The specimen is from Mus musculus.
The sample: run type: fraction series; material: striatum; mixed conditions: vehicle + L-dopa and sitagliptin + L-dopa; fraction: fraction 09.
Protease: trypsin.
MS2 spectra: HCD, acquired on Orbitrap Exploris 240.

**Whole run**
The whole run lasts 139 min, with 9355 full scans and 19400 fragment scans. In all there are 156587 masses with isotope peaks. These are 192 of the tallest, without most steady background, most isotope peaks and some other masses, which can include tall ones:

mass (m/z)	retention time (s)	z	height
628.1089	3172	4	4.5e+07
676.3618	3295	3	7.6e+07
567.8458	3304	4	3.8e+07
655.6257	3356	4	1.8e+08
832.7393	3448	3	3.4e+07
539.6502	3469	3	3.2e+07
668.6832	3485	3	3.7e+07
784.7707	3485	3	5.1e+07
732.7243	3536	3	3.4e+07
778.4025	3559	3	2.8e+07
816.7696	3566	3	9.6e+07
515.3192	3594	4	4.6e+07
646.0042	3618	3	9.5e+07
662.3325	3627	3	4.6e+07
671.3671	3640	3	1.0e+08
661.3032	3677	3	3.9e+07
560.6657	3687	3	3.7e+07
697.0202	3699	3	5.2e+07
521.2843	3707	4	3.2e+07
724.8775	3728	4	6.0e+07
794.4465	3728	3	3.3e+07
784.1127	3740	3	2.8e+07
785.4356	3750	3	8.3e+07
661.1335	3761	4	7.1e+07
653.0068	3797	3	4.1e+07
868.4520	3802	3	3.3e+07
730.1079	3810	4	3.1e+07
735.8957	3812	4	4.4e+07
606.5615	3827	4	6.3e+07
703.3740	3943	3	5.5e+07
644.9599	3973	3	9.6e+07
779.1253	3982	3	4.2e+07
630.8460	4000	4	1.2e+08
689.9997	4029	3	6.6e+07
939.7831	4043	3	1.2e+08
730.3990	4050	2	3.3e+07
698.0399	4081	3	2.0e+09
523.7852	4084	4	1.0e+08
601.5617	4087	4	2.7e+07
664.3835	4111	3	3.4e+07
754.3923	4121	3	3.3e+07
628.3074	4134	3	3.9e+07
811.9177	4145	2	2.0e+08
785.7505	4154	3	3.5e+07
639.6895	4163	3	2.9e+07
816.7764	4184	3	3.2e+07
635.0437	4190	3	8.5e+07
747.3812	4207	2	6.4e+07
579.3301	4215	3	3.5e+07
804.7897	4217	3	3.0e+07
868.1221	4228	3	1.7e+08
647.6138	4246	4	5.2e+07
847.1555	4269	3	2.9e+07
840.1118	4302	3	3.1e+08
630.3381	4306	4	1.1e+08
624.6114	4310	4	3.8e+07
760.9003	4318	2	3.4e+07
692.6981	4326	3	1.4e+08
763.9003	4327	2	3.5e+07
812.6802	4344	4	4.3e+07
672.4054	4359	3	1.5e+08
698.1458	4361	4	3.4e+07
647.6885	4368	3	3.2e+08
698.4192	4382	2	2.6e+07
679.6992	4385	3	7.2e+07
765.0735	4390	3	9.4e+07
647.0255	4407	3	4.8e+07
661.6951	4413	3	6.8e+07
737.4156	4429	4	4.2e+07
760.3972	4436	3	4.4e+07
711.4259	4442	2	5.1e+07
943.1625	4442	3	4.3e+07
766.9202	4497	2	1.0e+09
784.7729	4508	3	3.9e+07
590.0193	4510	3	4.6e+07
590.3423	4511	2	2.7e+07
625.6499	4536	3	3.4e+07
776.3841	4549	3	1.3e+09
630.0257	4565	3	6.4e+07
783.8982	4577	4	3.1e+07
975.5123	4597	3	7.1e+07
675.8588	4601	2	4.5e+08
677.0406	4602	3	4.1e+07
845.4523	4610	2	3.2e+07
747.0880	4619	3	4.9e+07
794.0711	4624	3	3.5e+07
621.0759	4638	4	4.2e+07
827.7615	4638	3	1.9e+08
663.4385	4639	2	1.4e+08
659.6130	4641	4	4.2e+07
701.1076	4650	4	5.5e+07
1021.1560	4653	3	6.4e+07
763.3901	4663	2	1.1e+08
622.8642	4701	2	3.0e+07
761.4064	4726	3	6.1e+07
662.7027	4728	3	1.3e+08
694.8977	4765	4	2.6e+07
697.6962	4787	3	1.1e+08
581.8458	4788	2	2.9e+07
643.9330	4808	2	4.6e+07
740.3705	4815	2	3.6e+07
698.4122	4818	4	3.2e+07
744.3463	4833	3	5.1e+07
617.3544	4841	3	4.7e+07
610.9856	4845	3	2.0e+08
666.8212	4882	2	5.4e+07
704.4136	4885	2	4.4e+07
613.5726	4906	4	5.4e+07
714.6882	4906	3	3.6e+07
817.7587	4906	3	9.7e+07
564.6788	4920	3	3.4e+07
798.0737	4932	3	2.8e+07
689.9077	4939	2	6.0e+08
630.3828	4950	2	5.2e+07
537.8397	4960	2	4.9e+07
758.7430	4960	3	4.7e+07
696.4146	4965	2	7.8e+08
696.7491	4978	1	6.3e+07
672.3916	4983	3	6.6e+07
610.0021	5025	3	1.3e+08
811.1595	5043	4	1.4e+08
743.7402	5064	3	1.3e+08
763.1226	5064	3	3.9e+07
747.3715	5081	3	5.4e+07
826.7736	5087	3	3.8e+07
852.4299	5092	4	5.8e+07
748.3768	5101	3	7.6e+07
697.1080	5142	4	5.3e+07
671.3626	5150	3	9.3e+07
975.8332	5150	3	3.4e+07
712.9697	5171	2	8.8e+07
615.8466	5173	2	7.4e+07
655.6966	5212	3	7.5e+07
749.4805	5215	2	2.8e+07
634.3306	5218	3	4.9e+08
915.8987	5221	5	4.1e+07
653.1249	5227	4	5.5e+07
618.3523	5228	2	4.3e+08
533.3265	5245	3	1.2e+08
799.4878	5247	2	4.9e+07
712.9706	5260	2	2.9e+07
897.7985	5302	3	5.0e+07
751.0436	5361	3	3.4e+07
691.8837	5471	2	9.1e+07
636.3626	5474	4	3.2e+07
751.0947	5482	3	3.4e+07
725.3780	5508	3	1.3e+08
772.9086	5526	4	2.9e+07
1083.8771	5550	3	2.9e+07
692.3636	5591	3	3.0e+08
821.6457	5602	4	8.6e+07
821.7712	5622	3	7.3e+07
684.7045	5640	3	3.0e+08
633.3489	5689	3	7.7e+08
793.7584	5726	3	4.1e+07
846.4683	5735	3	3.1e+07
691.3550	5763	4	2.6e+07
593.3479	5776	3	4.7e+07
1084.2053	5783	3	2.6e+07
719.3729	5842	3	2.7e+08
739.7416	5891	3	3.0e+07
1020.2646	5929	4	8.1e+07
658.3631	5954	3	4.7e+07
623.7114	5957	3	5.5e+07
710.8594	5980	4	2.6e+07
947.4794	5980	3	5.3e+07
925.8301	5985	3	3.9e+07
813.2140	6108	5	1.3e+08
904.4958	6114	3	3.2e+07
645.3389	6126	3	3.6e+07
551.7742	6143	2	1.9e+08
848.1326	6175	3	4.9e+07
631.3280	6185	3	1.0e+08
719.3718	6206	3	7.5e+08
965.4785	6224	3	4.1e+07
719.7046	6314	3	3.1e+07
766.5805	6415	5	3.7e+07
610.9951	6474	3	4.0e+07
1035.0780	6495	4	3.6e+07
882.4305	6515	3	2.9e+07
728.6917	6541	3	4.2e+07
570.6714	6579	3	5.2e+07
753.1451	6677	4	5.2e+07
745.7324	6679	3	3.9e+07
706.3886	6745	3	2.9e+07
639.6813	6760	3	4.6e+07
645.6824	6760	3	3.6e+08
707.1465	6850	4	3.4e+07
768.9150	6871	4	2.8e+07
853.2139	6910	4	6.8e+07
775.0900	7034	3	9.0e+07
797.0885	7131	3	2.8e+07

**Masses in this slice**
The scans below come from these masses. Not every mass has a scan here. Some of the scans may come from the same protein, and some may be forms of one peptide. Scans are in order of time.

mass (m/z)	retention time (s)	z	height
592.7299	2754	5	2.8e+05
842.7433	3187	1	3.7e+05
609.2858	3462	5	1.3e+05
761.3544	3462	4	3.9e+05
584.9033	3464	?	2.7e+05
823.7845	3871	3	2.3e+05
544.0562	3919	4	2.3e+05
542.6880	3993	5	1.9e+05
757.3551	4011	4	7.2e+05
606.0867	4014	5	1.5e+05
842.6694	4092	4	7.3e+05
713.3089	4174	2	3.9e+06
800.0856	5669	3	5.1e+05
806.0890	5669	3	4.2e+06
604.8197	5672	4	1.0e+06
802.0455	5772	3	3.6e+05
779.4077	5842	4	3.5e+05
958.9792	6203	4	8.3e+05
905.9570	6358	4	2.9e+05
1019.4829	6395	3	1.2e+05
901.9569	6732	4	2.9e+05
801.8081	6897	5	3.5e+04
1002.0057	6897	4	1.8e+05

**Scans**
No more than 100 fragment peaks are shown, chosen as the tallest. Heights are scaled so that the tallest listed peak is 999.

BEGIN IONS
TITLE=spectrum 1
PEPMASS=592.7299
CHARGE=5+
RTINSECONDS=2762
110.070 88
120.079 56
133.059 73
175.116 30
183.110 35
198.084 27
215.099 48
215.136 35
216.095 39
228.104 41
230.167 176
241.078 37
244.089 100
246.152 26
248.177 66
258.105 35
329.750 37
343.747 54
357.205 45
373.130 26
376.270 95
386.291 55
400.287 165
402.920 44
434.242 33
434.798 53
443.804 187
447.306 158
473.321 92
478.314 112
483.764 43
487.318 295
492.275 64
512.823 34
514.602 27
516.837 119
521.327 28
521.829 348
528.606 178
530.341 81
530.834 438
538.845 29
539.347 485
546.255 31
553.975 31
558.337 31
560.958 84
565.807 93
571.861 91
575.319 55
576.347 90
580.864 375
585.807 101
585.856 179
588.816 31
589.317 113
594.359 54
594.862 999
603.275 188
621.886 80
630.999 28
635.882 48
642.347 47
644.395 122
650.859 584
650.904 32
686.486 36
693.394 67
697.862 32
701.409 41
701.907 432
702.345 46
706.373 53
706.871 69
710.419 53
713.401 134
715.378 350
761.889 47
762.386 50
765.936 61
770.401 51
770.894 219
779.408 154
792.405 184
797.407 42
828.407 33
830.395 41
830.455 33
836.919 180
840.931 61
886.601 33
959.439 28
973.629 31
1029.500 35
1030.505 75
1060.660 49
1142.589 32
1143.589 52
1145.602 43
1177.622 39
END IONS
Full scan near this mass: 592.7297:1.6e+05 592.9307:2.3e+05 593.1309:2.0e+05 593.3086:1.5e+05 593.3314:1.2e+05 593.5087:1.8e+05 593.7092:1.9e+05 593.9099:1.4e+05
Match: (tmt)-K(tmt)VISSSQVDQEIGFNRHEAK(tmt)
Confidence in the match: confident
Interpreted peaks: b7²⁺ at 594.862, y9²⁺ at 650.859, b6²⁺ at 530.834, b9²⁺ at 701.907, y10²⁺ at 715.378, b6-H2O²⁺ at 521.829, b5²⁺ at 487.318, y11-NH3²⁺ at 770.894, b4²⁺ at 443.804, y12²⁺ at 836.919, b7-H2O²⁺ at 585.856, tag ion at 230.167, b3²⁺ at 400.287, y2 at 447.306, y11²⁺ at 779.408, y4 at 713.401, b8²⁺ at 644.395, parent-NH3⁵⁺ at 589.317, b5-H2O²⁺ at 478.314, y8-NH3²⁺ at 585.807, int DQ at 244.089, y1 at 376.270, y7²⁺ at 565.807, y3 at 576.347, imm(H) at 110.070, y10-NH3²⁺ at 706.871, b9-NH3²⁺ at 693.394, y6²⁺ at 492.275, b10²⁺ at 765.936, imm(F) at 120.079, b2²⁺ at 343.747, b4-H2O²⁺ at 434.798, y10-H2O²⁺ at 706.373, y11-H2O²⁺ at 770.401, b6 at 1060.660, b8-NH3²⁺ at 635.882, int VD at 215.099, y9-NH3²⁺ at 642.347, y4²⁺ at 357.205, y6-NH3²⁺ at 483.764, int SQ at 216.095, b2 at 686.486, int QE at 258.105, b11²⁺ at 830.455, y12-NH3²⁺ at 828.407, b4 at 886.601, y9³⁺ at 434.242, y3-H2O at 558.337, b5 at 973.629, int SQ-H2O at 198.084, int DQE at 373.130
Likely co-fragmented peptide: (tmt)-VHYARPSHPPPDPPILEGAVGGNEAR/5 at m/z 593.31, with y1 at 175.116, y2 at 246.152, y5 at 546.255, y6 at 603.275, y7 at 702.345, y9 at 830.395, y10 at 959.439, b8 at 1177.622

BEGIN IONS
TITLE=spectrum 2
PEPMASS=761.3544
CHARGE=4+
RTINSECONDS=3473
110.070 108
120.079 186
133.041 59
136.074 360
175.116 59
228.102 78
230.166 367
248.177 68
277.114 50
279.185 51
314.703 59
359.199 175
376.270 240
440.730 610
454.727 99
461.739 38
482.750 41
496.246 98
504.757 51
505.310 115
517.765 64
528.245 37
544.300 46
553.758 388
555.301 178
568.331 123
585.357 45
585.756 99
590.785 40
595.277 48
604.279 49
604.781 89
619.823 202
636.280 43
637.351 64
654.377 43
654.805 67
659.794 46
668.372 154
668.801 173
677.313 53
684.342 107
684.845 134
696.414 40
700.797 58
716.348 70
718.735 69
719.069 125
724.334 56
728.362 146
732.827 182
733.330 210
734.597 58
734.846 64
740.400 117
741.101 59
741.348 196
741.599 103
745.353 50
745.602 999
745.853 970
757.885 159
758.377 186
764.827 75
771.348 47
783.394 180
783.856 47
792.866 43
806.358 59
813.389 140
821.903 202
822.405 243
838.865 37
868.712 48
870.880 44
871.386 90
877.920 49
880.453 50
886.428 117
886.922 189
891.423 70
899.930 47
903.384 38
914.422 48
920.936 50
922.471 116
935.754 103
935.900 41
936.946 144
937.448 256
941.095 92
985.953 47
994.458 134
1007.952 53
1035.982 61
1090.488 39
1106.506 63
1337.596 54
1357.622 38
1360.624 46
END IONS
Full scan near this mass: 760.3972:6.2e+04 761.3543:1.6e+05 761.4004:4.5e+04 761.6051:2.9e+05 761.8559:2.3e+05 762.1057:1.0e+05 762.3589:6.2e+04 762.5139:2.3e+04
Match: (tmt)-RAQC(cam)YM(ox)DTEQFEEAVRDYEK(tmt)
Confidence in the match: confident
Interpreted peaks: tag ion at 230.166, imm(Y) at 136.074, y13²⁺+i at 937.448, y11²⁺+i at 822.405, y1 at 376.270, y8²⁺ at 619.823, y11²⁺ at 821.903, y12²⁺+i at 886.922, imm(F) at 120.079, y4 at 783.394, y7²⁺ at 555.301, y3 at 668.372, b4-NH3 at 728.362, y13²⁺ at 936.946, y11-NH3²⁺ at 813.389, y14²⁺ at 994.458, y9²⁺+i at 684.845, b3-NH3 at 568.331, y12²⁺ at 886.428, y5-NH3 at 922.471, y2 at 505.310, y9²⁺ at 684.342, b7²⁺ at 585.756, b5²⁺ at 454.727, b10²⁺ at 764.827, b5-NH3 at 891.423, b7-CH4SO at 1106.506, imm(C(cam)) at 133.041, b9²⁺ at 700.797, parent-CH4SO⁴⁺ at 745.353, y12-NH3²⁺ at 877.920, y14-NH3²⁺ at 985.953, b3 at 585.357, b8²⁺ at 636.280, y5-NH3²⁺ at 461.739, b6²⁺ at 528.245

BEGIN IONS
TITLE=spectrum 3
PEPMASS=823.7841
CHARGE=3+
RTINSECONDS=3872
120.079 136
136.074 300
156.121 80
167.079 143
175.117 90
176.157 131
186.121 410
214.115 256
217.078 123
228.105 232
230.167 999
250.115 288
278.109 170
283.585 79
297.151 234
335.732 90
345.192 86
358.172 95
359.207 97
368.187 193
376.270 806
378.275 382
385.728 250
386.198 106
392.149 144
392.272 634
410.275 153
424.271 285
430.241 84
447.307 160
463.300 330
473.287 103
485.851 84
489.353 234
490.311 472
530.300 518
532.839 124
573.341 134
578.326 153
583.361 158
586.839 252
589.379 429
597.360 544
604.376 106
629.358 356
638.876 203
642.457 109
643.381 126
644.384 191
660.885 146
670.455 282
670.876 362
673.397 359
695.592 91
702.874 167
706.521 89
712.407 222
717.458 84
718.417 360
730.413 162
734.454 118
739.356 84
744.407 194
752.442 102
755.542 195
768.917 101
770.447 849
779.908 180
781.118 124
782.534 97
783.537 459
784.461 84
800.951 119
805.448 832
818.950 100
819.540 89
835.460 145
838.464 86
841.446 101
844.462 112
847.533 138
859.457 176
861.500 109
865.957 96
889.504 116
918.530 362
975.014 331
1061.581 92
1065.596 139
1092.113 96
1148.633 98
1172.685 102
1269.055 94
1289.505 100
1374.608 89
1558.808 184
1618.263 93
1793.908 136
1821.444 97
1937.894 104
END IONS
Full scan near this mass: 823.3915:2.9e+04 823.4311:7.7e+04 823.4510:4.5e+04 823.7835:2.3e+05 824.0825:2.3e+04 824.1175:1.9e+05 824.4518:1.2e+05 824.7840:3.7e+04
Match: (tmt)-M(ox)K(tmt)IPPSEM(ox)FLSEVNK(tmt)
Confidence in the match: confident
Interpreted peaks: tag ion at 230.167, y5 at 805.448, y1 at 376.270, y2 at 490.311, b3-CH4SO at 783.537, y3 at 589.379, y6 at 918.530, y4 at 718.417, b7²⁺ at 629.358, b3²⁺ at 424.271, b2-CH4SO at 670.455, y12-CH4SO at 1558.808, b8²⁺ at 702.874, y7 at 1065.596, b3 at 847.533, imm(F) at 120.079, b2 at 734.454, y2-NH3 at 473.287, y8-CH4SO at 1148.633, a3 at 819.540

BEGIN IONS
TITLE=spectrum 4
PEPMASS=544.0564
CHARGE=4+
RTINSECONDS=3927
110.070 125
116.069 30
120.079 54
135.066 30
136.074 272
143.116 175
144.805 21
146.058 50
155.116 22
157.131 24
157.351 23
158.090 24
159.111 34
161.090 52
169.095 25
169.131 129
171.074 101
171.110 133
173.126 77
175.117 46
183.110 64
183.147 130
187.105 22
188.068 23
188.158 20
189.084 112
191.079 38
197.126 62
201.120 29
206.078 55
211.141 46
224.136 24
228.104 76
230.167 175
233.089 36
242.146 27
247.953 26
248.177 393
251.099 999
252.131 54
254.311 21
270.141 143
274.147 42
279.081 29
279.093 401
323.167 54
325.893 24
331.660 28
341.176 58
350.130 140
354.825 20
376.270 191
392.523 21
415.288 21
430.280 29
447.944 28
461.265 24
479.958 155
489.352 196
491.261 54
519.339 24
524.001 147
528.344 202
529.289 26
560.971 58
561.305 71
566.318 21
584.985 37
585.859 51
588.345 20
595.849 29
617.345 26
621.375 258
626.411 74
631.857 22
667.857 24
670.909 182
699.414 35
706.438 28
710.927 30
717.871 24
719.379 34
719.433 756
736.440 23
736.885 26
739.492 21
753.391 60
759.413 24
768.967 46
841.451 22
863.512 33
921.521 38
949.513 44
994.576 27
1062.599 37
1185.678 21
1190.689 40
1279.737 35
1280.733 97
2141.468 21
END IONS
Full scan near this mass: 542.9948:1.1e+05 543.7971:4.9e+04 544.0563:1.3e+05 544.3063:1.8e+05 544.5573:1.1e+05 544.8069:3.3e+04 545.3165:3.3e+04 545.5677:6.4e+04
Match: no confident match

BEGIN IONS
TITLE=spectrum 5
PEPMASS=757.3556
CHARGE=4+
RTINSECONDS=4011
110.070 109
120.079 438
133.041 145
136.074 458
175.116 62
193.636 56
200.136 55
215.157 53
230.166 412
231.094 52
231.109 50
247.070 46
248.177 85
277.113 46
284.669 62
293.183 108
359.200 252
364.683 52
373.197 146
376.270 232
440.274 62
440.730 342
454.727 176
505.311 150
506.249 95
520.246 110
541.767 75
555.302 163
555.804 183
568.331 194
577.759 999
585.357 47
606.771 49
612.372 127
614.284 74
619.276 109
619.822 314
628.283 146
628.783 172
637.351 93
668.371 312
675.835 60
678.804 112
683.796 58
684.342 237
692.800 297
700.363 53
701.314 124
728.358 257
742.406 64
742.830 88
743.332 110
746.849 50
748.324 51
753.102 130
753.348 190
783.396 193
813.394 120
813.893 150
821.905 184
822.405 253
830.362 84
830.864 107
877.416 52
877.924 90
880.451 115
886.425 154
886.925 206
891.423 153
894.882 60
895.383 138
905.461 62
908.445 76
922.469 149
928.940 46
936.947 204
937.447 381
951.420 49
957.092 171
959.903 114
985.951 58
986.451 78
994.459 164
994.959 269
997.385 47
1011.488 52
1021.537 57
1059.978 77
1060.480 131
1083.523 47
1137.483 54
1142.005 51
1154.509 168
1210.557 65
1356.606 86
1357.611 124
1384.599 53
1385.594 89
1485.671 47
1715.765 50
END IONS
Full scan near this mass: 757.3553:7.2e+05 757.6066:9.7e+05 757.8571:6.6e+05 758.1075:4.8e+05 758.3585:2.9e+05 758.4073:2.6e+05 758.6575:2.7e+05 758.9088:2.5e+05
Compared with scan 2, this peptide measures about 16.00 Da lighter. Recurring here: that scan's y4, y7²⁺, y8²⁺, y9²⁺, y11²⁺, y12²⁺, y13²⁺ and y14²⁺. Moved by the same mass, divided by the ion's charge: scan 2's b6²⁺ to 520.246, b7²⁺ to 577.759, b8²⁺ to 628.283, b9²⁺ to 692.800.
Match: (tmt)-RAQC(cam)YMDTEQFEEAVRDYEK(tmt)
Confidence in the match: confident
Interpreted peaks: b7²⁺ at 577.759, imm(Y) at 136.074, imm(F) at 120.079, tag ion at 230.166, y13²⁺+i at 937.447, y8²⁺ at 619.822, y3 at 668.371, b9²⁺ at 692.800, y14²⁺+i at 994.959, b4-NH3 at 728.358, y11²⁺+i at 822.405, y9²⁺ at 684.342, y1 at 376.270, y12²⁺+i at 886.925, y13²⁺ at 936.947, b3-NH3 at 568.331, y4 at 783.396, parent-NH3⁴⁺+i at 753.348, y11²⁺ at 821.905, y7²⁺+i at 555.804, b5²⁺ at 454.727, b8²⁺+i at 628.783, b7 at 1154.509, y14²⁺ at 994.459, y7²⁺ at 555.302, y12²⁺ at 886.425, b5-NH3 at 891.423, y11-NH3²⁺+i at 813.893, y2 at 505.311, y5-NH3 at 922.469, b4²⁺ at 373.197, b8²⁺ at 628.283, imm(C(cam)) at 133.041, y15²⁺+i at 1060.480, parent-NH3⁴⁺ at 753.102, a9+i at 1357.611, y11-NH3²⁺ at 813.394, a5 at 880.451, b6²⁺ at 520.246, b8-H2O²⁺ at 619.276, b3²⁺ at 293.183, b11²⁺+i at 830.864, y12-H2O²⁺+i at 877.924, b9+i at 1385.594, a9 at 1356.606, b11²⁺ at 830.362, y14-NH3²⁺+i at 986.451, y15²⁺ at 1059.978, b5 at 908.445, b2-NH3 at 440.274, b3-NH3²⁺ at 284.669, b12²⁺ at 894.882, y9-NH3²⁺ at 675.835, b9-H2O²⁺ at 683.796, y14-NH3²⁺ at 985.951, y6-NH3 at 1021.537, b1²⁺ at 193.636, b7-NH3 at 1137.483, b9 at 1384.599, y12-H2O²⁺ at 877.416, b4-NH3²⁺ at 364.683, int TE at 231.094, b10-NH3²⁺ at 748.324, b3 at 585.357, int MD at 247.070, int FE at 277.113

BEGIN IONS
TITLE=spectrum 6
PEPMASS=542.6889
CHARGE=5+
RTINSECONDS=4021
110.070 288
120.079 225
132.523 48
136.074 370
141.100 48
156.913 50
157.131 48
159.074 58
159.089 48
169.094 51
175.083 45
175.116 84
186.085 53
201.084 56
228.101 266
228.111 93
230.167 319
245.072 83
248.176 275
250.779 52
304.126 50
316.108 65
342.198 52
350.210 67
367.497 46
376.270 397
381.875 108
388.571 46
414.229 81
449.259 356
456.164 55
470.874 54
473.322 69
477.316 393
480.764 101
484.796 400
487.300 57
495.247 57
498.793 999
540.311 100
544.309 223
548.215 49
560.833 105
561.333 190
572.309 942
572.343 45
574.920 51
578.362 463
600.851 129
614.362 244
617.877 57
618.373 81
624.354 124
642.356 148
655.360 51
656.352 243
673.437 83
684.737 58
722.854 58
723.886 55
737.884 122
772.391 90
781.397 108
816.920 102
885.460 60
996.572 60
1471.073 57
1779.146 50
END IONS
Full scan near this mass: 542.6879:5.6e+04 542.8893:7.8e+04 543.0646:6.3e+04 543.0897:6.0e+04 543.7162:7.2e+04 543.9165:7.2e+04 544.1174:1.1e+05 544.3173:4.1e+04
Match: (tmt)-HRGFLGVM(ox)PAYSAAEDALTTK(tmt)
Confidence in the match: confident
Interpreted peaks: b7²⁺ at 498.793, b8²⁺ at 572.309, y3 at 578.362, y1 at 376.270, y2 at 477.316, imm(Y) at 136.074, b6²⁺ at 449.259, tag ion at 230.167, imm(H) at 110.070, b10²⁺ at 656.352, imm(F) at 120.079, y3-NH3 at 561.333, b11²⁺ at 737.884, b8³⁺ at 381.875, b12²⁺ at 781.397, b13²⁺ at 816.920, b12-H2O²⁺ at 772.391, y4-H2O at 673.437, int ED at 245.072, b9³⁺ at 414.229, int AED at 316.108, b7 at 996.572, int SA at 159.074, int AE at 201.084, int PA at 169.094, int GVM(ox) at 304.126, int PA-CO at 141.100

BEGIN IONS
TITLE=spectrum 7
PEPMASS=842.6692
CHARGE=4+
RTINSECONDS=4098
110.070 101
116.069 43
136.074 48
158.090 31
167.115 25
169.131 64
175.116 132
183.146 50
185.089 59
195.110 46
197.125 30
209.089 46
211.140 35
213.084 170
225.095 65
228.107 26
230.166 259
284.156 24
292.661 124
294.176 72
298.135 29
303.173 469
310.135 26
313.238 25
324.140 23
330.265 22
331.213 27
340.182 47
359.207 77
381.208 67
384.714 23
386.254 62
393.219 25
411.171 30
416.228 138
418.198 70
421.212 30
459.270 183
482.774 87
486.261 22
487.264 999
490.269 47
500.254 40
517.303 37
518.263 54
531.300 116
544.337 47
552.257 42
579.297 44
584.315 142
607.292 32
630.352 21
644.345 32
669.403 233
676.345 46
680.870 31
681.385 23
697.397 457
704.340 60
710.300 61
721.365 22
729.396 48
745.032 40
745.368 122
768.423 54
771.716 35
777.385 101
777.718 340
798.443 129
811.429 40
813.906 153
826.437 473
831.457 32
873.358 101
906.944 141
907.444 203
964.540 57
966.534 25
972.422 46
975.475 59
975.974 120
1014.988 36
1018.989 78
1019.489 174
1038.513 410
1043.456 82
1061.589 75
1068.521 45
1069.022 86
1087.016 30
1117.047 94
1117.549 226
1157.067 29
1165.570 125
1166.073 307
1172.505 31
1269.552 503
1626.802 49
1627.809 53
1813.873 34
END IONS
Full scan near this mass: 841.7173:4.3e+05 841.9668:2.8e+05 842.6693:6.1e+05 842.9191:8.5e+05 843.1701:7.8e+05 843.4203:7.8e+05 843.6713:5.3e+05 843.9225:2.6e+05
Match: (tmt)-EGAPIEPDPPVSHWK(tmt)PEAVYYEDGAR
Confidence in the match: confident
Interpreted peaks: b3 at 487.264, y11 at 1269.552, b6 at 826.437, y3 at 303.173, b5 at 697.397, b8 at 1038.513, y18²⁺+i at 1166.073, tag ion at 230.166, a5 at 669.403, b9-H2O at 1117.549, y13²⁺+i at 907.444, a3 at 459.270, y15²⁺+i at 1019.489, int PD at 213.084, y12²⁺ at 813.906, b4 at 584.315, y13²⁺ at 906.944, b2 at 416.228, y1 at 175.116, a6 at 798.443, y18²⁺ at 1165.570, y14²⁺+i at 975.974, imm(H) at 110.070, y7 at 873.358, y18³⁺ at 777.385, y17²⁺ at 1117.047, y16²⁺+i at 1069.022, y9 at 1043.456, y15²⁺ at 1018.989, b1 at 359.207, int PPV at 294.176, y4 at 418.198, int PPVS at 381.208, int SH at 225.095, int PV-CO at 169.131, y6 at 710.300, int PPVSHW at 704.340, int PD-CO at 185.089, y14²⁺ at 975.475, int PVSHWK(tmt) at 964.540, int SHWK(tmt) at 768.423, int PPVSH at 518.263, y12+i at 1627.809, int PI-CO at 183.146, y12 at 1626.802, imm(Y) at 136.074, int WK(tmt) at 544.337, int PIE at 340.182, int PP at 195.110, y8 at 972.422, y16²⁺ at 1068.521, int PIEPD at 552.257, y17³⁺ at 745.032, int PI at 211.140, int PVSHW at 607.292, y1-NH3 at 158.090, y10 at 1172.505, int PVSH at 421.212, int PV at 197.125, int SHW at 411.171, y18-NH3²⁺ at 1157.067, int PEA at 298.135, a1 at 331.213, int PDP at 310.135, int PP-CO at 167.115, int PVS at 284.156, int HW at 324.140

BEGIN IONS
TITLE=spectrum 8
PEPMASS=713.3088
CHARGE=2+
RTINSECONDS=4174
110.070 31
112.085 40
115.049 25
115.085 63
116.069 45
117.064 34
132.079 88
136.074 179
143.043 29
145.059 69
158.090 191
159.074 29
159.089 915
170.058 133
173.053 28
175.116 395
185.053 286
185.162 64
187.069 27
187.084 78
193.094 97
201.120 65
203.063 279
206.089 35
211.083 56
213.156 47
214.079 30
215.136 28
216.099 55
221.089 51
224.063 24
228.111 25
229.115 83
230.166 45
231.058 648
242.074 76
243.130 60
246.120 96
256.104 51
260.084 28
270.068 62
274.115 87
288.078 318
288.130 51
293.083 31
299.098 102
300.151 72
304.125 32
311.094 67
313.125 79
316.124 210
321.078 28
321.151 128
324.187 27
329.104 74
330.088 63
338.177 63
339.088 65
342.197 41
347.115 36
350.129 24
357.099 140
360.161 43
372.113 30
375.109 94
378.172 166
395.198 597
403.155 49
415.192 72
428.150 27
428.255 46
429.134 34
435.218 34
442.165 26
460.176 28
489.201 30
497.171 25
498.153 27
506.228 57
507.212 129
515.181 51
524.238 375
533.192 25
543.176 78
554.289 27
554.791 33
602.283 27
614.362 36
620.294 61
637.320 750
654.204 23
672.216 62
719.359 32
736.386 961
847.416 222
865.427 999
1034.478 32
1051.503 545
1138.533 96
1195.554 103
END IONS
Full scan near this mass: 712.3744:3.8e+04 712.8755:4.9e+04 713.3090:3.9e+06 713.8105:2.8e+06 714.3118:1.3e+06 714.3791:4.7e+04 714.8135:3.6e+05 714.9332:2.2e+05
Match: unidentified

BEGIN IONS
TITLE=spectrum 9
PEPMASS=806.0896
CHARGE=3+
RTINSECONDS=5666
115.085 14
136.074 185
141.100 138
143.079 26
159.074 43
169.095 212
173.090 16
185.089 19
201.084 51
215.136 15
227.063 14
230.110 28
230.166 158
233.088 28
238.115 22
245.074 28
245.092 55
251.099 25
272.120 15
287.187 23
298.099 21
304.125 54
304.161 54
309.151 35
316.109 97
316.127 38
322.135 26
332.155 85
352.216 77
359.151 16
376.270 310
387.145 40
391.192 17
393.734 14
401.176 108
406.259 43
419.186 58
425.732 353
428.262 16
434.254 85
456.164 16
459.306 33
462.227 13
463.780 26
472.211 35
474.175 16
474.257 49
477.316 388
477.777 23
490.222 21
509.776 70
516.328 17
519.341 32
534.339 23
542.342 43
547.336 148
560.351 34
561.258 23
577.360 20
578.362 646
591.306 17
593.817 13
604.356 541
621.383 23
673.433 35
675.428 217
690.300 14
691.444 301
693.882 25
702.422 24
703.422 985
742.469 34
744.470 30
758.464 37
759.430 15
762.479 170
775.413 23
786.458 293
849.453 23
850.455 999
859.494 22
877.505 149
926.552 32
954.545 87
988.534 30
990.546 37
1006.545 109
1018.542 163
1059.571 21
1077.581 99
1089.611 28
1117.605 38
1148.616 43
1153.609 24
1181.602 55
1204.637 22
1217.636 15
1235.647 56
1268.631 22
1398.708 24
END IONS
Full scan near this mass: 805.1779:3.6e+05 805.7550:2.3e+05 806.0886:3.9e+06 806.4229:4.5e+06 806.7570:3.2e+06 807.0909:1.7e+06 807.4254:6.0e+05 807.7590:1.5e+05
Against scan 6, this peptide measures about 293.16 Da lighter. Shared peaks include scan 6's y1, y2 and y3. Shifted by that mass: scan 6's b7 to 703.422 (b5 here).
Match: (tmt)-GFLGVM(ox)PAYSAAEDALTTK(tmt)
Confidence in the match: confident
Interpreted peaks: b6 at 850.455, b5 at 703.422, y3 at 578.362, b4 at 604.356, y2 at 477.316, y1 at 376.270, y4 at 691.444, b6-CH4SO at 786.458, a5 at 675.428, int PA at 169.095, imm(Y) at 136.074, y5 at 762.479, b8 at 1018.542, tag ion at 230.166, y6 at 877.505, b3 at 547.336, int PA-CO at 141.100, y7 at 1006.545, int GVM(ox)P at 401.176, y8 at 1077.581, int AED at 316.109, b8-CH4SO at 954.545, b2 at 434.254, int PAY at 332.155, int PAYS at 419.186, y10 at 1235.647, int M(ox)P at 245.092, b9 at 1181.602, int GVM(ox) at 304.125, int AE at 201.084, int SA at 159.074, y9 at 1148.616, a2 at 406.259, int AAED at 387.145, int M(ox)PA at 316.127, b9-CH4SO at 1117.605, a8 at 990.546, y4-H2O at 673.433, y3-H2O at 560.351, y2-H2O at 459.306, a3 at 519.341, y7-H2O at 988.534, y5-H2O at 744.470, int ED at 245.074, int YS-H2O at 233.088, int SAA at 230.110, int AYS at 322.135, int AA at 143.079, int YS at 251.099, a9 at 1153.609, y11 at 1398.708, b1 at 287.187, int PAYSAA at 561.258, y6-H2O at 859.494, b10 at 1268.631, b10-CH4SO at 1204.637, int AED-H2O at 298.099, y8-H2O at 1059.571, int PAYSA at 490.222, int AE-CO at 173.090, int SAAE at 359.151, y10-H2O at 1217.636, int LT at 215.136, int AAE at 272.120, int AA-CO at 115.085, int ED-H2O at 227.063

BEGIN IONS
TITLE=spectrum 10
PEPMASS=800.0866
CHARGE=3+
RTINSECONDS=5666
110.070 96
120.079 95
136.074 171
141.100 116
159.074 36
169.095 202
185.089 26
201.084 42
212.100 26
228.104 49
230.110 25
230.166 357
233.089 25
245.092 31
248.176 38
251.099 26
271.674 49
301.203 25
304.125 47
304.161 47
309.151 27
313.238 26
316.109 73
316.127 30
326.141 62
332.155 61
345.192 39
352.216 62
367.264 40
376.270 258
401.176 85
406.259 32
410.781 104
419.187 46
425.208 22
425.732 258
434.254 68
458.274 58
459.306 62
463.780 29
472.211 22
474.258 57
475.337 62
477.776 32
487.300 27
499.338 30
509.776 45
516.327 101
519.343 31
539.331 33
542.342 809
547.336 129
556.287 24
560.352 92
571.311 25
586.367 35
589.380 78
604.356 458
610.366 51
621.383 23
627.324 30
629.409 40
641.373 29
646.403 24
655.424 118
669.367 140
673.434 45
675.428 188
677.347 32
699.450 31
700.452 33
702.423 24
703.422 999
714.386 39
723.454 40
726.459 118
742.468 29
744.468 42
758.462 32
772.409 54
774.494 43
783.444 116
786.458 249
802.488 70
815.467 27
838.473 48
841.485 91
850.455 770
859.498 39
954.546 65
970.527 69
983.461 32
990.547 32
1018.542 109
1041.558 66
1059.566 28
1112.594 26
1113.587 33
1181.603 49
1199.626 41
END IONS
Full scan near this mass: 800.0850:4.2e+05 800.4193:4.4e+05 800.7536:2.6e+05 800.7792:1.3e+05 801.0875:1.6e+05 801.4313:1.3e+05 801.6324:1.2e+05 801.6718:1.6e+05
Relative to scan 9, this peptide measures about 18.01 Da lighter. Shared peaks include scan 9's b2, b3, b4, b5, b6, b8, b9 and y1. Moved by the same mass: scan 9's y2 to 459.306, y3 to 560.352, y4 to 673.434, y5 to 744.468, y6 to 859.498.
Match: (tmt)-GFLGVM(ox)PAYSAAEDALTT(-h2o)K(tmt)
Confidence in the match: likely
Next best: (tmt)-GFLGVM(ox)PAYSAAEDALT(-h2o)TK(tmt) [unlikely]
Interpreted peaks for the leading candidate: b5 at 703.422, y3-H2O at 542.342, b6 at 850.455, b4 at 604.356, tag ion at 230.166, y1 at 376.270, b6-CH4SO at 786.458, int PA at 169.095, a5 at 675.428, imm(Y) at 136.074, b3 at 547.336, y5-H2O at 726.459, y4-H2O at 655.424, int PA-CO at 141.100, b8 at 1018.542, imm(F) at 120.079, y3 at 560.352, y6-H2O at 841.485, int GVM(ox)P at 401.176, int AED at 316.109, y7-H2O at 970.527, b2 at 434.254, y8-H2O at 1041.558, b8-CH4SO at 954.546, y2 at 459.306, int PAY at 332.155, b9 at 1181.603, y3-H2O²⁺ at 271.674, int GVM(ox) at 304.125, int PAYS at 419.187, y4 at 673.434, int AE at 201.084, y5 at 744.468, y10-H2O at 1199.626, y6 at 859.498, int SA at 159.074, y9-NH3 at 1113.587, a2 at 406.259, a8 at 990.547, int M(ox)P at 245.092, a3 at 519.343, int M(ox)PA at 316.127, y8 at 1059.566, int SAA-H2O at 212.100, int YS at 251.099, int TT(-h2o) at 185.089, y9-H2O at 1112.594, int YS-H2O at 233.089, int SAA at 230.110

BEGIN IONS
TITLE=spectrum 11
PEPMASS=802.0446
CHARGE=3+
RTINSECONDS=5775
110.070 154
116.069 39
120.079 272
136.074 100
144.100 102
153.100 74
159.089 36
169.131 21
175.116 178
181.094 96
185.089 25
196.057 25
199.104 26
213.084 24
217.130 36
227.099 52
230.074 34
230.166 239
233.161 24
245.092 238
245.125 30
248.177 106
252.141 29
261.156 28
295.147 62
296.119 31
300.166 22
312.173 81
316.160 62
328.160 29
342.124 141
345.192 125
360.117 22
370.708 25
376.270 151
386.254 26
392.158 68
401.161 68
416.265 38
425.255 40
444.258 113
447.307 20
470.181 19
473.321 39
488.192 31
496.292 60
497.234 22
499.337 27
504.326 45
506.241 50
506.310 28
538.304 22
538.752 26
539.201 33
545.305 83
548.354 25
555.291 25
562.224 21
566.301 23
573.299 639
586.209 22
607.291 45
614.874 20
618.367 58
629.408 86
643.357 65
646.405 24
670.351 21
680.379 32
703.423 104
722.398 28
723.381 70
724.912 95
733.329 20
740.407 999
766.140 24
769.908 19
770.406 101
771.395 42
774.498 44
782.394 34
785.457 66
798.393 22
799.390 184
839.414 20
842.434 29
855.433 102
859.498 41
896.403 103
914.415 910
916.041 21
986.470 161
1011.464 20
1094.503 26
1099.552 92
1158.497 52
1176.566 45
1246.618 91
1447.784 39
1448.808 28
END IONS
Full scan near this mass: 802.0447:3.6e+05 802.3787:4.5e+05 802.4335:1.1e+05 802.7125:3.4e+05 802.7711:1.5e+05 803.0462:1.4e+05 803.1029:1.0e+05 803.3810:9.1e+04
Match: (tmt)-DVEPEDPM(ox)FLMDPFAIHR
Confidence in the match: confident
Interpreted peaks: y6 at 740.407, b6 at 914.415, b3 at 573.299, imm(F) at 120.079, tag ion at 230.166, int PM(ox) at 245.092, b5 at 799.390, y1 at 175.116, y8 at 986.470, imm(H) at 110.070, int PED at 342.124, b1 at 345.192, b2 at 444.258, b6-H2O at 896.403, y7 at 855.433, y9 at 1099.552, y10 at 1246.618, a3 at 545.305, y2 at 312.173, y6-NH3 at 723.381, int PM(ox)F at 392.158, y5 at 643.357, y2-NH3 at 295.147, int PFA at 316.160, y4 at 496.292, int EP at 227.099, b8 at 1158.497, a5 at 771.395, y3 at 425.255, a2 at 416.265, int PF-CO at 217.130, int PF at 245.125, int FL at 261.156, b8-CH4SO at 1094.503, int EP-CO at 199.104, y6²⁺ at 370.708, int DP-CO at 185.089, b3-H2O at 555.291, int FL-CO at 233.161, int DP at 213.084, int PFAIH at 566.301, int PEDPM(ox) at 586.209, int DPM(ox) at 360.117, b4 at 670.351, b7 at 1011.464

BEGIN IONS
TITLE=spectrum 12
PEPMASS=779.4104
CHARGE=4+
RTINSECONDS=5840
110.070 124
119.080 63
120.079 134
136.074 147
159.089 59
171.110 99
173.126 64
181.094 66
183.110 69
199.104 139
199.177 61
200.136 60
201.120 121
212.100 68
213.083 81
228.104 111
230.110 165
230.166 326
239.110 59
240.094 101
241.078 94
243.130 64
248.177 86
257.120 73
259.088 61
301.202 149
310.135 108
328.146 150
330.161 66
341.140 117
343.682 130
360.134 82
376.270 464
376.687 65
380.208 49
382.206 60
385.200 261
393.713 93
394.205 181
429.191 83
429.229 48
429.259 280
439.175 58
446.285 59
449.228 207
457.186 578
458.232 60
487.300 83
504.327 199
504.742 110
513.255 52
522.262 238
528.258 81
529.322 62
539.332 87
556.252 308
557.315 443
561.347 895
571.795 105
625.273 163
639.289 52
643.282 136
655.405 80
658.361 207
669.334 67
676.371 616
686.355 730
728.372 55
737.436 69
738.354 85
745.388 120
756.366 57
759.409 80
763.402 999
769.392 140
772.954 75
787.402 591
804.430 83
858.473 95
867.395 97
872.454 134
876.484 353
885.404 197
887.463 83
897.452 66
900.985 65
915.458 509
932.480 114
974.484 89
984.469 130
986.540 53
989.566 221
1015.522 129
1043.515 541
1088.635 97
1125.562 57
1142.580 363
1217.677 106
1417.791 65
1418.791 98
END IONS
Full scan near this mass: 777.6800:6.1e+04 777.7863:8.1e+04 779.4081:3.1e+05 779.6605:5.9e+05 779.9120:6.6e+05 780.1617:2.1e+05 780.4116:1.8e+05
Match: (tmt)-AQQETQQVPTEEVSLEVLLSN(deam)GQK(tmt)
Confidence in the match: confident
Interpreted peaks: y5 at 763.402, y3 at 561.347, b4 at 686.355, y4 at 676.371, b5 at 787.402, int PTEE at 457.186, b7 at 1043.515, b6 at 915.458, y1 at 376.270, b3 at 557.315, b8 at 1142.580, y6 at 876.484, tag ion at 230.166, int PTEEV at 556.252, b2 at 429.259, y7 at 989.566, y4-H2O at 658.361, y2 at 504.327, int TQ at 230.110, int PTE at 328.146, b1 at 301.202, b5-H2O at 769.392, int PT at 199.104, int PTEEVS at 643.282, a7 at 1015.522, int SL at 201.120, y5-H2O at 745.388, int PTE-H2O at 310.135, y9 at 1217.677, int PT-CO at 171.110, y11+i at 1418.791, y8 at 1088.635, y6-H2O at 858.473, int EE-H2O at 241.078, y2-NH3 at 487.300, a6 at 887.463, int TEE at 360.134, a5 at 759.409, int QQ at 257.120, int SL-H2O at 183.110, int TQ-H2O at 212.100, b4-NH3 at 669.334, b6-H2O at 897.452, int PT-H2O at 181.094, int SLE at 330.161, y11 at 1417.791, int SL-CO at 173.126, int LE at 243.130, a3 at 529.322, int EE at 259.088, y5²⁺ at 382.206, b8-NH3 at 1125.562, int EVSL at 429.229

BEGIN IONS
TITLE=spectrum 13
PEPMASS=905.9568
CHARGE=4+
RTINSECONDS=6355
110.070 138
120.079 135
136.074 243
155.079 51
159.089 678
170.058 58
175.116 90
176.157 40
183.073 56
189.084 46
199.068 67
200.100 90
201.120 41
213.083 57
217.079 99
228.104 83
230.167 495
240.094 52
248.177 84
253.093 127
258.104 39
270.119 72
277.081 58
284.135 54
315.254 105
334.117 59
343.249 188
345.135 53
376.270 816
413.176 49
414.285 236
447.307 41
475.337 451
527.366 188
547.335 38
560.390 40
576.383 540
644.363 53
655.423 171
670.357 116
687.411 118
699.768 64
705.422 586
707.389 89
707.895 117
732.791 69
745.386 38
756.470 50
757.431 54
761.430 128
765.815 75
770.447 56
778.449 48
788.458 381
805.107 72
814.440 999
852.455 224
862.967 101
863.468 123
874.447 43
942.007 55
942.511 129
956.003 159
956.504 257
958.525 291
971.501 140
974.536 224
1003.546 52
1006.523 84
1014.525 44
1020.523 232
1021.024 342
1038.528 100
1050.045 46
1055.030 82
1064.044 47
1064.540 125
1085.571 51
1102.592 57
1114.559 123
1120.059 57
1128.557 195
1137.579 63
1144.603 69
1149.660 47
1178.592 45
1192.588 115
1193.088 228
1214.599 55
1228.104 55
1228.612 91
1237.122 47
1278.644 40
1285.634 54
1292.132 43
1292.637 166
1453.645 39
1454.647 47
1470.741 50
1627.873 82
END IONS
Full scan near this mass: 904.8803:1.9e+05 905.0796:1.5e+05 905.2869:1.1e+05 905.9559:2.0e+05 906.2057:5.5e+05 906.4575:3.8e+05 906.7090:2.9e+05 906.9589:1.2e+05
Match: (tmt)-LALQTSDWIRVDPWESEQAQWM(ox)ETVK(tmt)
Confidence in the match: confident
Interpreted peaks: b12²⁺ at 814.440, y1 at 376.270, imm(W) at 159.089, y4 at 705.422, y3 at 576.383, tag ion at 230.167, y2 at 475.337, y5-CH4SO at 788.458, b15²⁺+i at 1021.024, b7 at 958.525, b14²⁺+i at 956.504, b2 at 414.285, b15²⁺ at 1020.523, b18²⁺+i at 1193.088, y5 at 852.455, y6-CH4SO at 974.536, b17²⁺ at 1128.557, b1 at 343.249, b3 at 527.366, b4 at 655.423, b14²⁺ at 956.003, b13²⁺+i at 863.468, y4-H2O at 687.411, b10²⁺+i at 707.895, b18²⁺ at 1192.588, a1 at 315.254, b13²⁺ at 862.967, y6 at 1038.528, int ES at 217.079, b19²⁺+i at 1228.612, int QA at 200.100, b10²⁺ at 707.389, b12 at 1627.873, b16-H2O²⁺ at 1055.030, b8 at 1144.603, int ES-H2O at 199.068, int WM(ox) at 334.117, int M(ox)E at 277.081, int DP at 213.083, y7-CH4SO at 1102.592, b19²⁺ at 1228.104, int PW at 284.135, int SEQ at 345.135, int EQ-H2O at 240.094, b5 at 756.470, int PWE at 413.176, b16²⁺ at 1064.044, int TS at 189.084, b20²⁺ at 1292.132, int TV at 201.120, int EQ at 258.104

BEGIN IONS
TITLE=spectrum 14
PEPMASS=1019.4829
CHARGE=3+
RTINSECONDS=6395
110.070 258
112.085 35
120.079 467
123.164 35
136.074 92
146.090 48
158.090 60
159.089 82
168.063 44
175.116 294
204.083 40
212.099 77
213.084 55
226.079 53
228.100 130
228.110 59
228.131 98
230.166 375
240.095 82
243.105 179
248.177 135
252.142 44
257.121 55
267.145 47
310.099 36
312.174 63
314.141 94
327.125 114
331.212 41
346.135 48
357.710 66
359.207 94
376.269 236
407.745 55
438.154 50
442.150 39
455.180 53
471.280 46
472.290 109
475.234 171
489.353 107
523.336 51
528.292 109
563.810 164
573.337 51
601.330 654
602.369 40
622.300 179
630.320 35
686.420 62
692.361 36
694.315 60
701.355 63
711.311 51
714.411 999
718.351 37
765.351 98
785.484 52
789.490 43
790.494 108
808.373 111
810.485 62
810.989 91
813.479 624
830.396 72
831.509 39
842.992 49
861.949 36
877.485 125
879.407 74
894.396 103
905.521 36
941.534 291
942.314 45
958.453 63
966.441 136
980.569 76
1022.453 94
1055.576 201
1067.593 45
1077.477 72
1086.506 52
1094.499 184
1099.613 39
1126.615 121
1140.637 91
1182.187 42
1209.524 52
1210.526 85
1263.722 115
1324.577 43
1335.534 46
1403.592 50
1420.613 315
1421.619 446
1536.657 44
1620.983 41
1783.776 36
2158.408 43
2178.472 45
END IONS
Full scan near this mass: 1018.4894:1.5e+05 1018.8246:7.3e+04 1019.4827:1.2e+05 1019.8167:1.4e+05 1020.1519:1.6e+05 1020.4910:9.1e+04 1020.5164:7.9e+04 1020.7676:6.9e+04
Match: (tmt)-ELELVQNAFFTDPNDQSAWFYHR
Confidence in the match: confident
Interpreted peaks: b4 at 714.411, b3 at 601.330, b5 at 813.479, imm(F) at 120.079, y11+i at 1421.619, tag ion at 230.166, y11 at 1420.613, y1 at 175.116, b6 at 941.534, imm(H) at 110.070, b7 at 1055.576, y8 at 1094.499, int QN at 243.105, y4 at 622.300, y3 at 475.234, y7 at 966.441, b8 at 1126.615, int DPN at 327.125, y5 at 808.373, b2 at 472.290, int VQ at 228.131, b1 at 359.207, int QNA at 314.141, imm(Y) at 136.074, imm(W) at 159.089, int PN at 212.099, y6 at 879.407, y8-NH3 at 1077.477, y2 at 312.174, a4 at 686.420, y1-NH3 at 158.090, int DP at 213.084, int PNDQ at 455.180, y9 at 1209.524, a5 at 785.484, a3 at 573.337, y11-NH3 at 1403.592, a1 at 331.212, int DPND at 442.150, imm(R-NH3) at 112.085

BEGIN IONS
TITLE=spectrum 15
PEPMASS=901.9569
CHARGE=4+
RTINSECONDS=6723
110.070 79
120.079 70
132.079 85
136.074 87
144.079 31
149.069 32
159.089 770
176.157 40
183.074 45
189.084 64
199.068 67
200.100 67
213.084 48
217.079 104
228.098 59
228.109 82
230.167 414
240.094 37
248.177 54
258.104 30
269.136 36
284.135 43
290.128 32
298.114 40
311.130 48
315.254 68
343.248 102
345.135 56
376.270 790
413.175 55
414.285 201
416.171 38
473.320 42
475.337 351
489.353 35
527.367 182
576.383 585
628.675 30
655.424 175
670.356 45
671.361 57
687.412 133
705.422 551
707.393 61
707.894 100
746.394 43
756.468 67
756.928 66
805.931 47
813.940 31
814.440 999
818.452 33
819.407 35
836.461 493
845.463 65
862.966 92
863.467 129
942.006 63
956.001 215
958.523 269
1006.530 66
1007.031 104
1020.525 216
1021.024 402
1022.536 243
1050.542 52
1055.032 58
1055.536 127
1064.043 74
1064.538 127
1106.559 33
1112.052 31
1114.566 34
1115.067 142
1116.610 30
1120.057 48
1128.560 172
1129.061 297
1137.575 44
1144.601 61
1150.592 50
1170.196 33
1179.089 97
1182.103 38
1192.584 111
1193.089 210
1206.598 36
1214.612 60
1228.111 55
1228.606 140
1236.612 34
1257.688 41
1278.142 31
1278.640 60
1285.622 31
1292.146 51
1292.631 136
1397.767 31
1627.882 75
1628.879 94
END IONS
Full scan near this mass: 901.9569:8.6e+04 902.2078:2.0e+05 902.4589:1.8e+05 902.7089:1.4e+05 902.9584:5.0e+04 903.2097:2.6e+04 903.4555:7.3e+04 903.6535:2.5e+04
Against scan 13, the neutral mass is about 16.00 Da lighter. The peaks in common include that scan's b16²⁺, b17²⁺, b18²⁺, b19²⁺, y1, y2, y3 and y4. Shifted by that mass: that scan's y5 to 836.461, y6 to 1022.536.
Match: (tmt)-LALQTSDWIRVDPWESEQAQWMETVK(tmt)
Confidence in the match: confident
Interpreted peaks: b12²⁺ at 814.440, y1 at 376.270, imm(W) at 159.089, y3 at 576.383, y4 at 705.422, y5 at 836.461, tag ion at 230.167, b15²⁺+i at 1021.024, y2 at 475.337, b17²⁺+i at 1129.061, b7 at 958.523, y6 at 1022.536, b15²⁺ at 1020.525, b14²⁺ at 956.001, b18²⁺+i at 1193.089, b2 at 414.285, b3 at 527.367, b4 at 655.424, b17²⁺ at 1128.560, b19²⁺+i at 1228.606, y4-H2O at 687.412, b13²⁺+i at 863.467, b16²⁺+i at 1064.538, b16-NH3²⁺ at 1055.536, b18²⁺ at 1192.584, int ES at 217.079, b1 at 343.248, b10²⁺+i at 707.894, b12+i at 1628.879, b13²⁺ at 862.966, b12 at 1627.882, b16²⁺ at 1064.043, a1 at 315.254, int ES-H2O at 199.068, b5 at 756.468, int QA at 200.100, b11²⁺ at 756.928, int TS at 189.084, b10²⁺ at 707.393, b8 at 1144.601, b16-H2O²⁺ at 1055.032, int SEQ at 345.135, b19²⁺ at 1228.111, int PWE at 413.175, y7 at 1150.592, int DP at 213.084, b17-NH3²⁺ at 1120.057, b12-NH3²⁺ at 805.931, int PW at 284.135, b9 at 1257.688, int SEQA at 416.171, int EQ-H2O at 240.094, y5-H2O at 818.452, a8 at 1116.610, int EQ at 258.104

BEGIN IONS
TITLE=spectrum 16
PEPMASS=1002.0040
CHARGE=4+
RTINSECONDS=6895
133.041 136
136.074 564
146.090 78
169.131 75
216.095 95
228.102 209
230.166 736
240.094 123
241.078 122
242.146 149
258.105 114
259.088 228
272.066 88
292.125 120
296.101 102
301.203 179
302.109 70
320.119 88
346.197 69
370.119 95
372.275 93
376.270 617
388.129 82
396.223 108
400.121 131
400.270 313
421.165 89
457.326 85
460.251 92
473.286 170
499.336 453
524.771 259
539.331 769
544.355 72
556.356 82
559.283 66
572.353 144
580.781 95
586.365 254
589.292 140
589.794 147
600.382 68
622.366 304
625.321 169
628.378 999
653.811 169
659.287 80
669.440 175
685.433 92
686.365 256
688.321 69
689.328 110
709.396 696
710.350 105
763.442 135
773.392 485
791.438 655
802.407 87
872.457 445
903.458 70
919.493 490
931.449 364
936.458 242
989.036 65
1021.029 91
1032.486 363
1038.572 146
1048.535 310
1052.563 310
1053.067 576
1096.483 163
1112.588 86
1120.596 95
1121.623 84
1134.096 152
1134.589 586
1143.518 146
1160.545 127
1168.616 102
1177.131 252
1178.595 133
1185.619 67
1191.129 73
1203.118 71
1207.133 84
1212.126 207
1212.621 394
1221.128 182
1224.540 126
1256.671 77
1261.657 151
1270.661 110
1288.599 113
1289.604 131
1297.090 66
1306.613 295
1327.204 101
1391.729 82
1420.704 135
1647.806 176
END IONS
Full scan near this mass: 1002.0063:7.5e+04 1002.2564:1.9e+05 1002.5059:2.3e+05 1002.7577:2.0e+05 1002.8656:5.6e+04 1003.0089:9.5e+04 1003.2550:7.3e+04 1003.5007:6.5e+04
Match: (tmt)-AVVEYQEEELLDK(tmt)VYSSVLQQC(cam)YSM(ox)YK(tmt)
Confidence in the match: confident
Interpreted peaks: b4 at 628.378, y2 at 539.331, tag ion at 230.166, y4-CH4SO at 709.396, b5 at 791.438, y1 at 376.270, b14²⁺+i at 1053.067, imm(Y) at 136.074, b6 at 919.493, y4 at 773.392, b3 at 499.336, y5-CH4SO at 872.457, b17-NH3²⁺ at 1212.621, y6-CH4SO at 1032.486, b2 at 400.270, b7 at 1048.535, b14²⁺ at 1052.563, y3-CH4SO at 622.366, b9 at 1306.613, y3 at 686.365, int LDK(tmt) at 586.365, y5 at 936.458, int EE at 259.088, b17-H2O²⁺ at 1212.126, b17²⁺ at 1221.128, b1 at 301.203, b12 at 1647.806, int DK(tmt) at 473.286, y6 at 1096.483, b15²⁺ at 1134.096, b18-H2O²⁺ at 1261.657, int LQ at 242.146, int DK(tmt)V at 572.353, imm(C(cam)) at 133.041, a5 at 763.442, b9-H2O+i at 1289.604, b8-NH3 at 1160.545, y7 at 1224.540, int QE-H2O at 240.094, int EE-H2O at 241.078, int YQ at 292.125, int QE at 258.105, b9-H2O at 1288.599, b18²⁺ at 1270.661, b16-H2O²⁺ at 1168.616, b19²⁺ at 1327.204, int EEE-H2O at 370.119, a2 at 372.275, int LDK(tmt)V at 685.433, int EYQ at 421.165, int K(tmt)V at 457.326, int EEE at 388.129, a4 at 600.382

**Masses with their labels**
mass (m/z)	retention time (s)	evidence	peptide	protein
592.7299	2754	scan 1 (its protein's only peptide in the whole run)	(tmt)-K(tmt)VISSSQVDQEIGFNRHEAK(tmt)	Pja2 (rests on one peptide)
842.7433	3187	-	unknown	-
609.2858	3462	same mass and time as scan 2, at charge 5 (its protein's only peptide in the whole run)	(tmt)-RAQC(cam)YM(ox)DTEQFEEAVRDYEK(tmt)	Dnajc7 (rests on one peptide)
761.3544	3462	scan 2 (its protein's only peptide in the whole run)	(tmt)-RAQC(cam)YM(ox)DTEQFEEAVRDYEK(tmt)	Dnajc7 (rests on one peptide)
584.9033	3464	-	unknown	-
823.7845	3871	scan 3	(tmt)-M(ox)K(tmt)IPPSEM(ox)FLSEVNK(tmt)	Cars1
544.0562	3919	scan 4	unknown	-
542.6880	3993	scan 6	(tmt)-HRGFLGVM(ox)PAYSAAEDALTTK(tmt)	Crym
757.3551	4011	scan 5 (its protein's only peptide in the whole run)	(tmt)-RAQC(cam)YMDTEQFEEAVRDYEK(tmt)	Dnajc7 (rests on one peptide)
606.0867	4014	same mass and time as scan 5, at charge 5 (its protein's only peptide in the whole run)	(tmt)-RAQC(cam)YMDTEQFEEAVRDYEK(tmt)	Dnajc7 (rests on one peptide)
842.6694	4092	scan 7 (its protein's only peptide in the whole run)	(tmt)-EGAPIEPDPPVSHWK(tmt)PEAVYYEDGAR	Pgam5 (rests on one peptide)
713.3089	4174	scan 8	unknown	-
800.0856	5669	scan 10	(tmt)-GFLGVM(ox)PAYSAAEDALTT(-h2o)K(tmt) (site uncertain)	Crym
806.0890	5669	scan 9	(tmt)-GFLGVM(ox)PAYSAAEDALTTK(tmt)	Crym
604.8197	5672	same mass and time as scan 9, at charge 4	(tmt)-GFLGVM(ox)PAYSAAEDALTTK(tmt)	Crym
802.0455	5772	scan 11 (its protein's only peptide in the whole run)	(tmt)-DVEPEDPM(ox)FLMDPFAIHR	Mlf2 (rests on one peptide)
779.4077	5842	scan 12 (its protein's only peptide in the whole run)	(tmt)-AQQETQQVPTEEVSLEVLLSN(deam)GQK(tmt)	Snx17 (rests on one peptide)
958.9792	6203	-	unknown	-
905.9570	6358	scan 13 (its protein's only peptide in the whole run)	(tmt)-LALQTSDWIRVDPWESEQAQWM(ox)ETVK(tmt)	Nmnat3 (rests on one peptide)
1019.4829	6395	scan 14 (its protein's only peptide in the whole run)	(tmt)-ELELVQNAFFTDPNDQSAWFYHR	Rabggta (rests on one peptide)
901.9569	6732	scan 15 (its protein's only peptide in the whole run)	(tmt)-LALQTSDWIRVDPWESEQAQWMETVK(tmt)	Nmnat3 (rests on one peptide)
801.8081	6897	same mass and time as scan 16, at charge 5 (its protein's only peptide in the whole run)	(tmt)-AVVEYQEEELLDK(tmt)VYSSVLQQC(cam)YSM(ox)YK(tmt)	Ccz1 (rests on one peptide)
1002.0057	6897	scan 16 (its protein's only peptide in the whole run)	(tmt)-AVVEYQEEELLDK(tmt)VYSSVLQQC(cam)YSM(ox)YK(tmt)	Ccz1 (rests on one peptide)

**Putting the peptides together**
- Scans 6, 9 and 10: 2 peptides of Ketimine reductase mu-crystallin (Crym, O54983). These scans cover residues 55-75 of its 313 residues.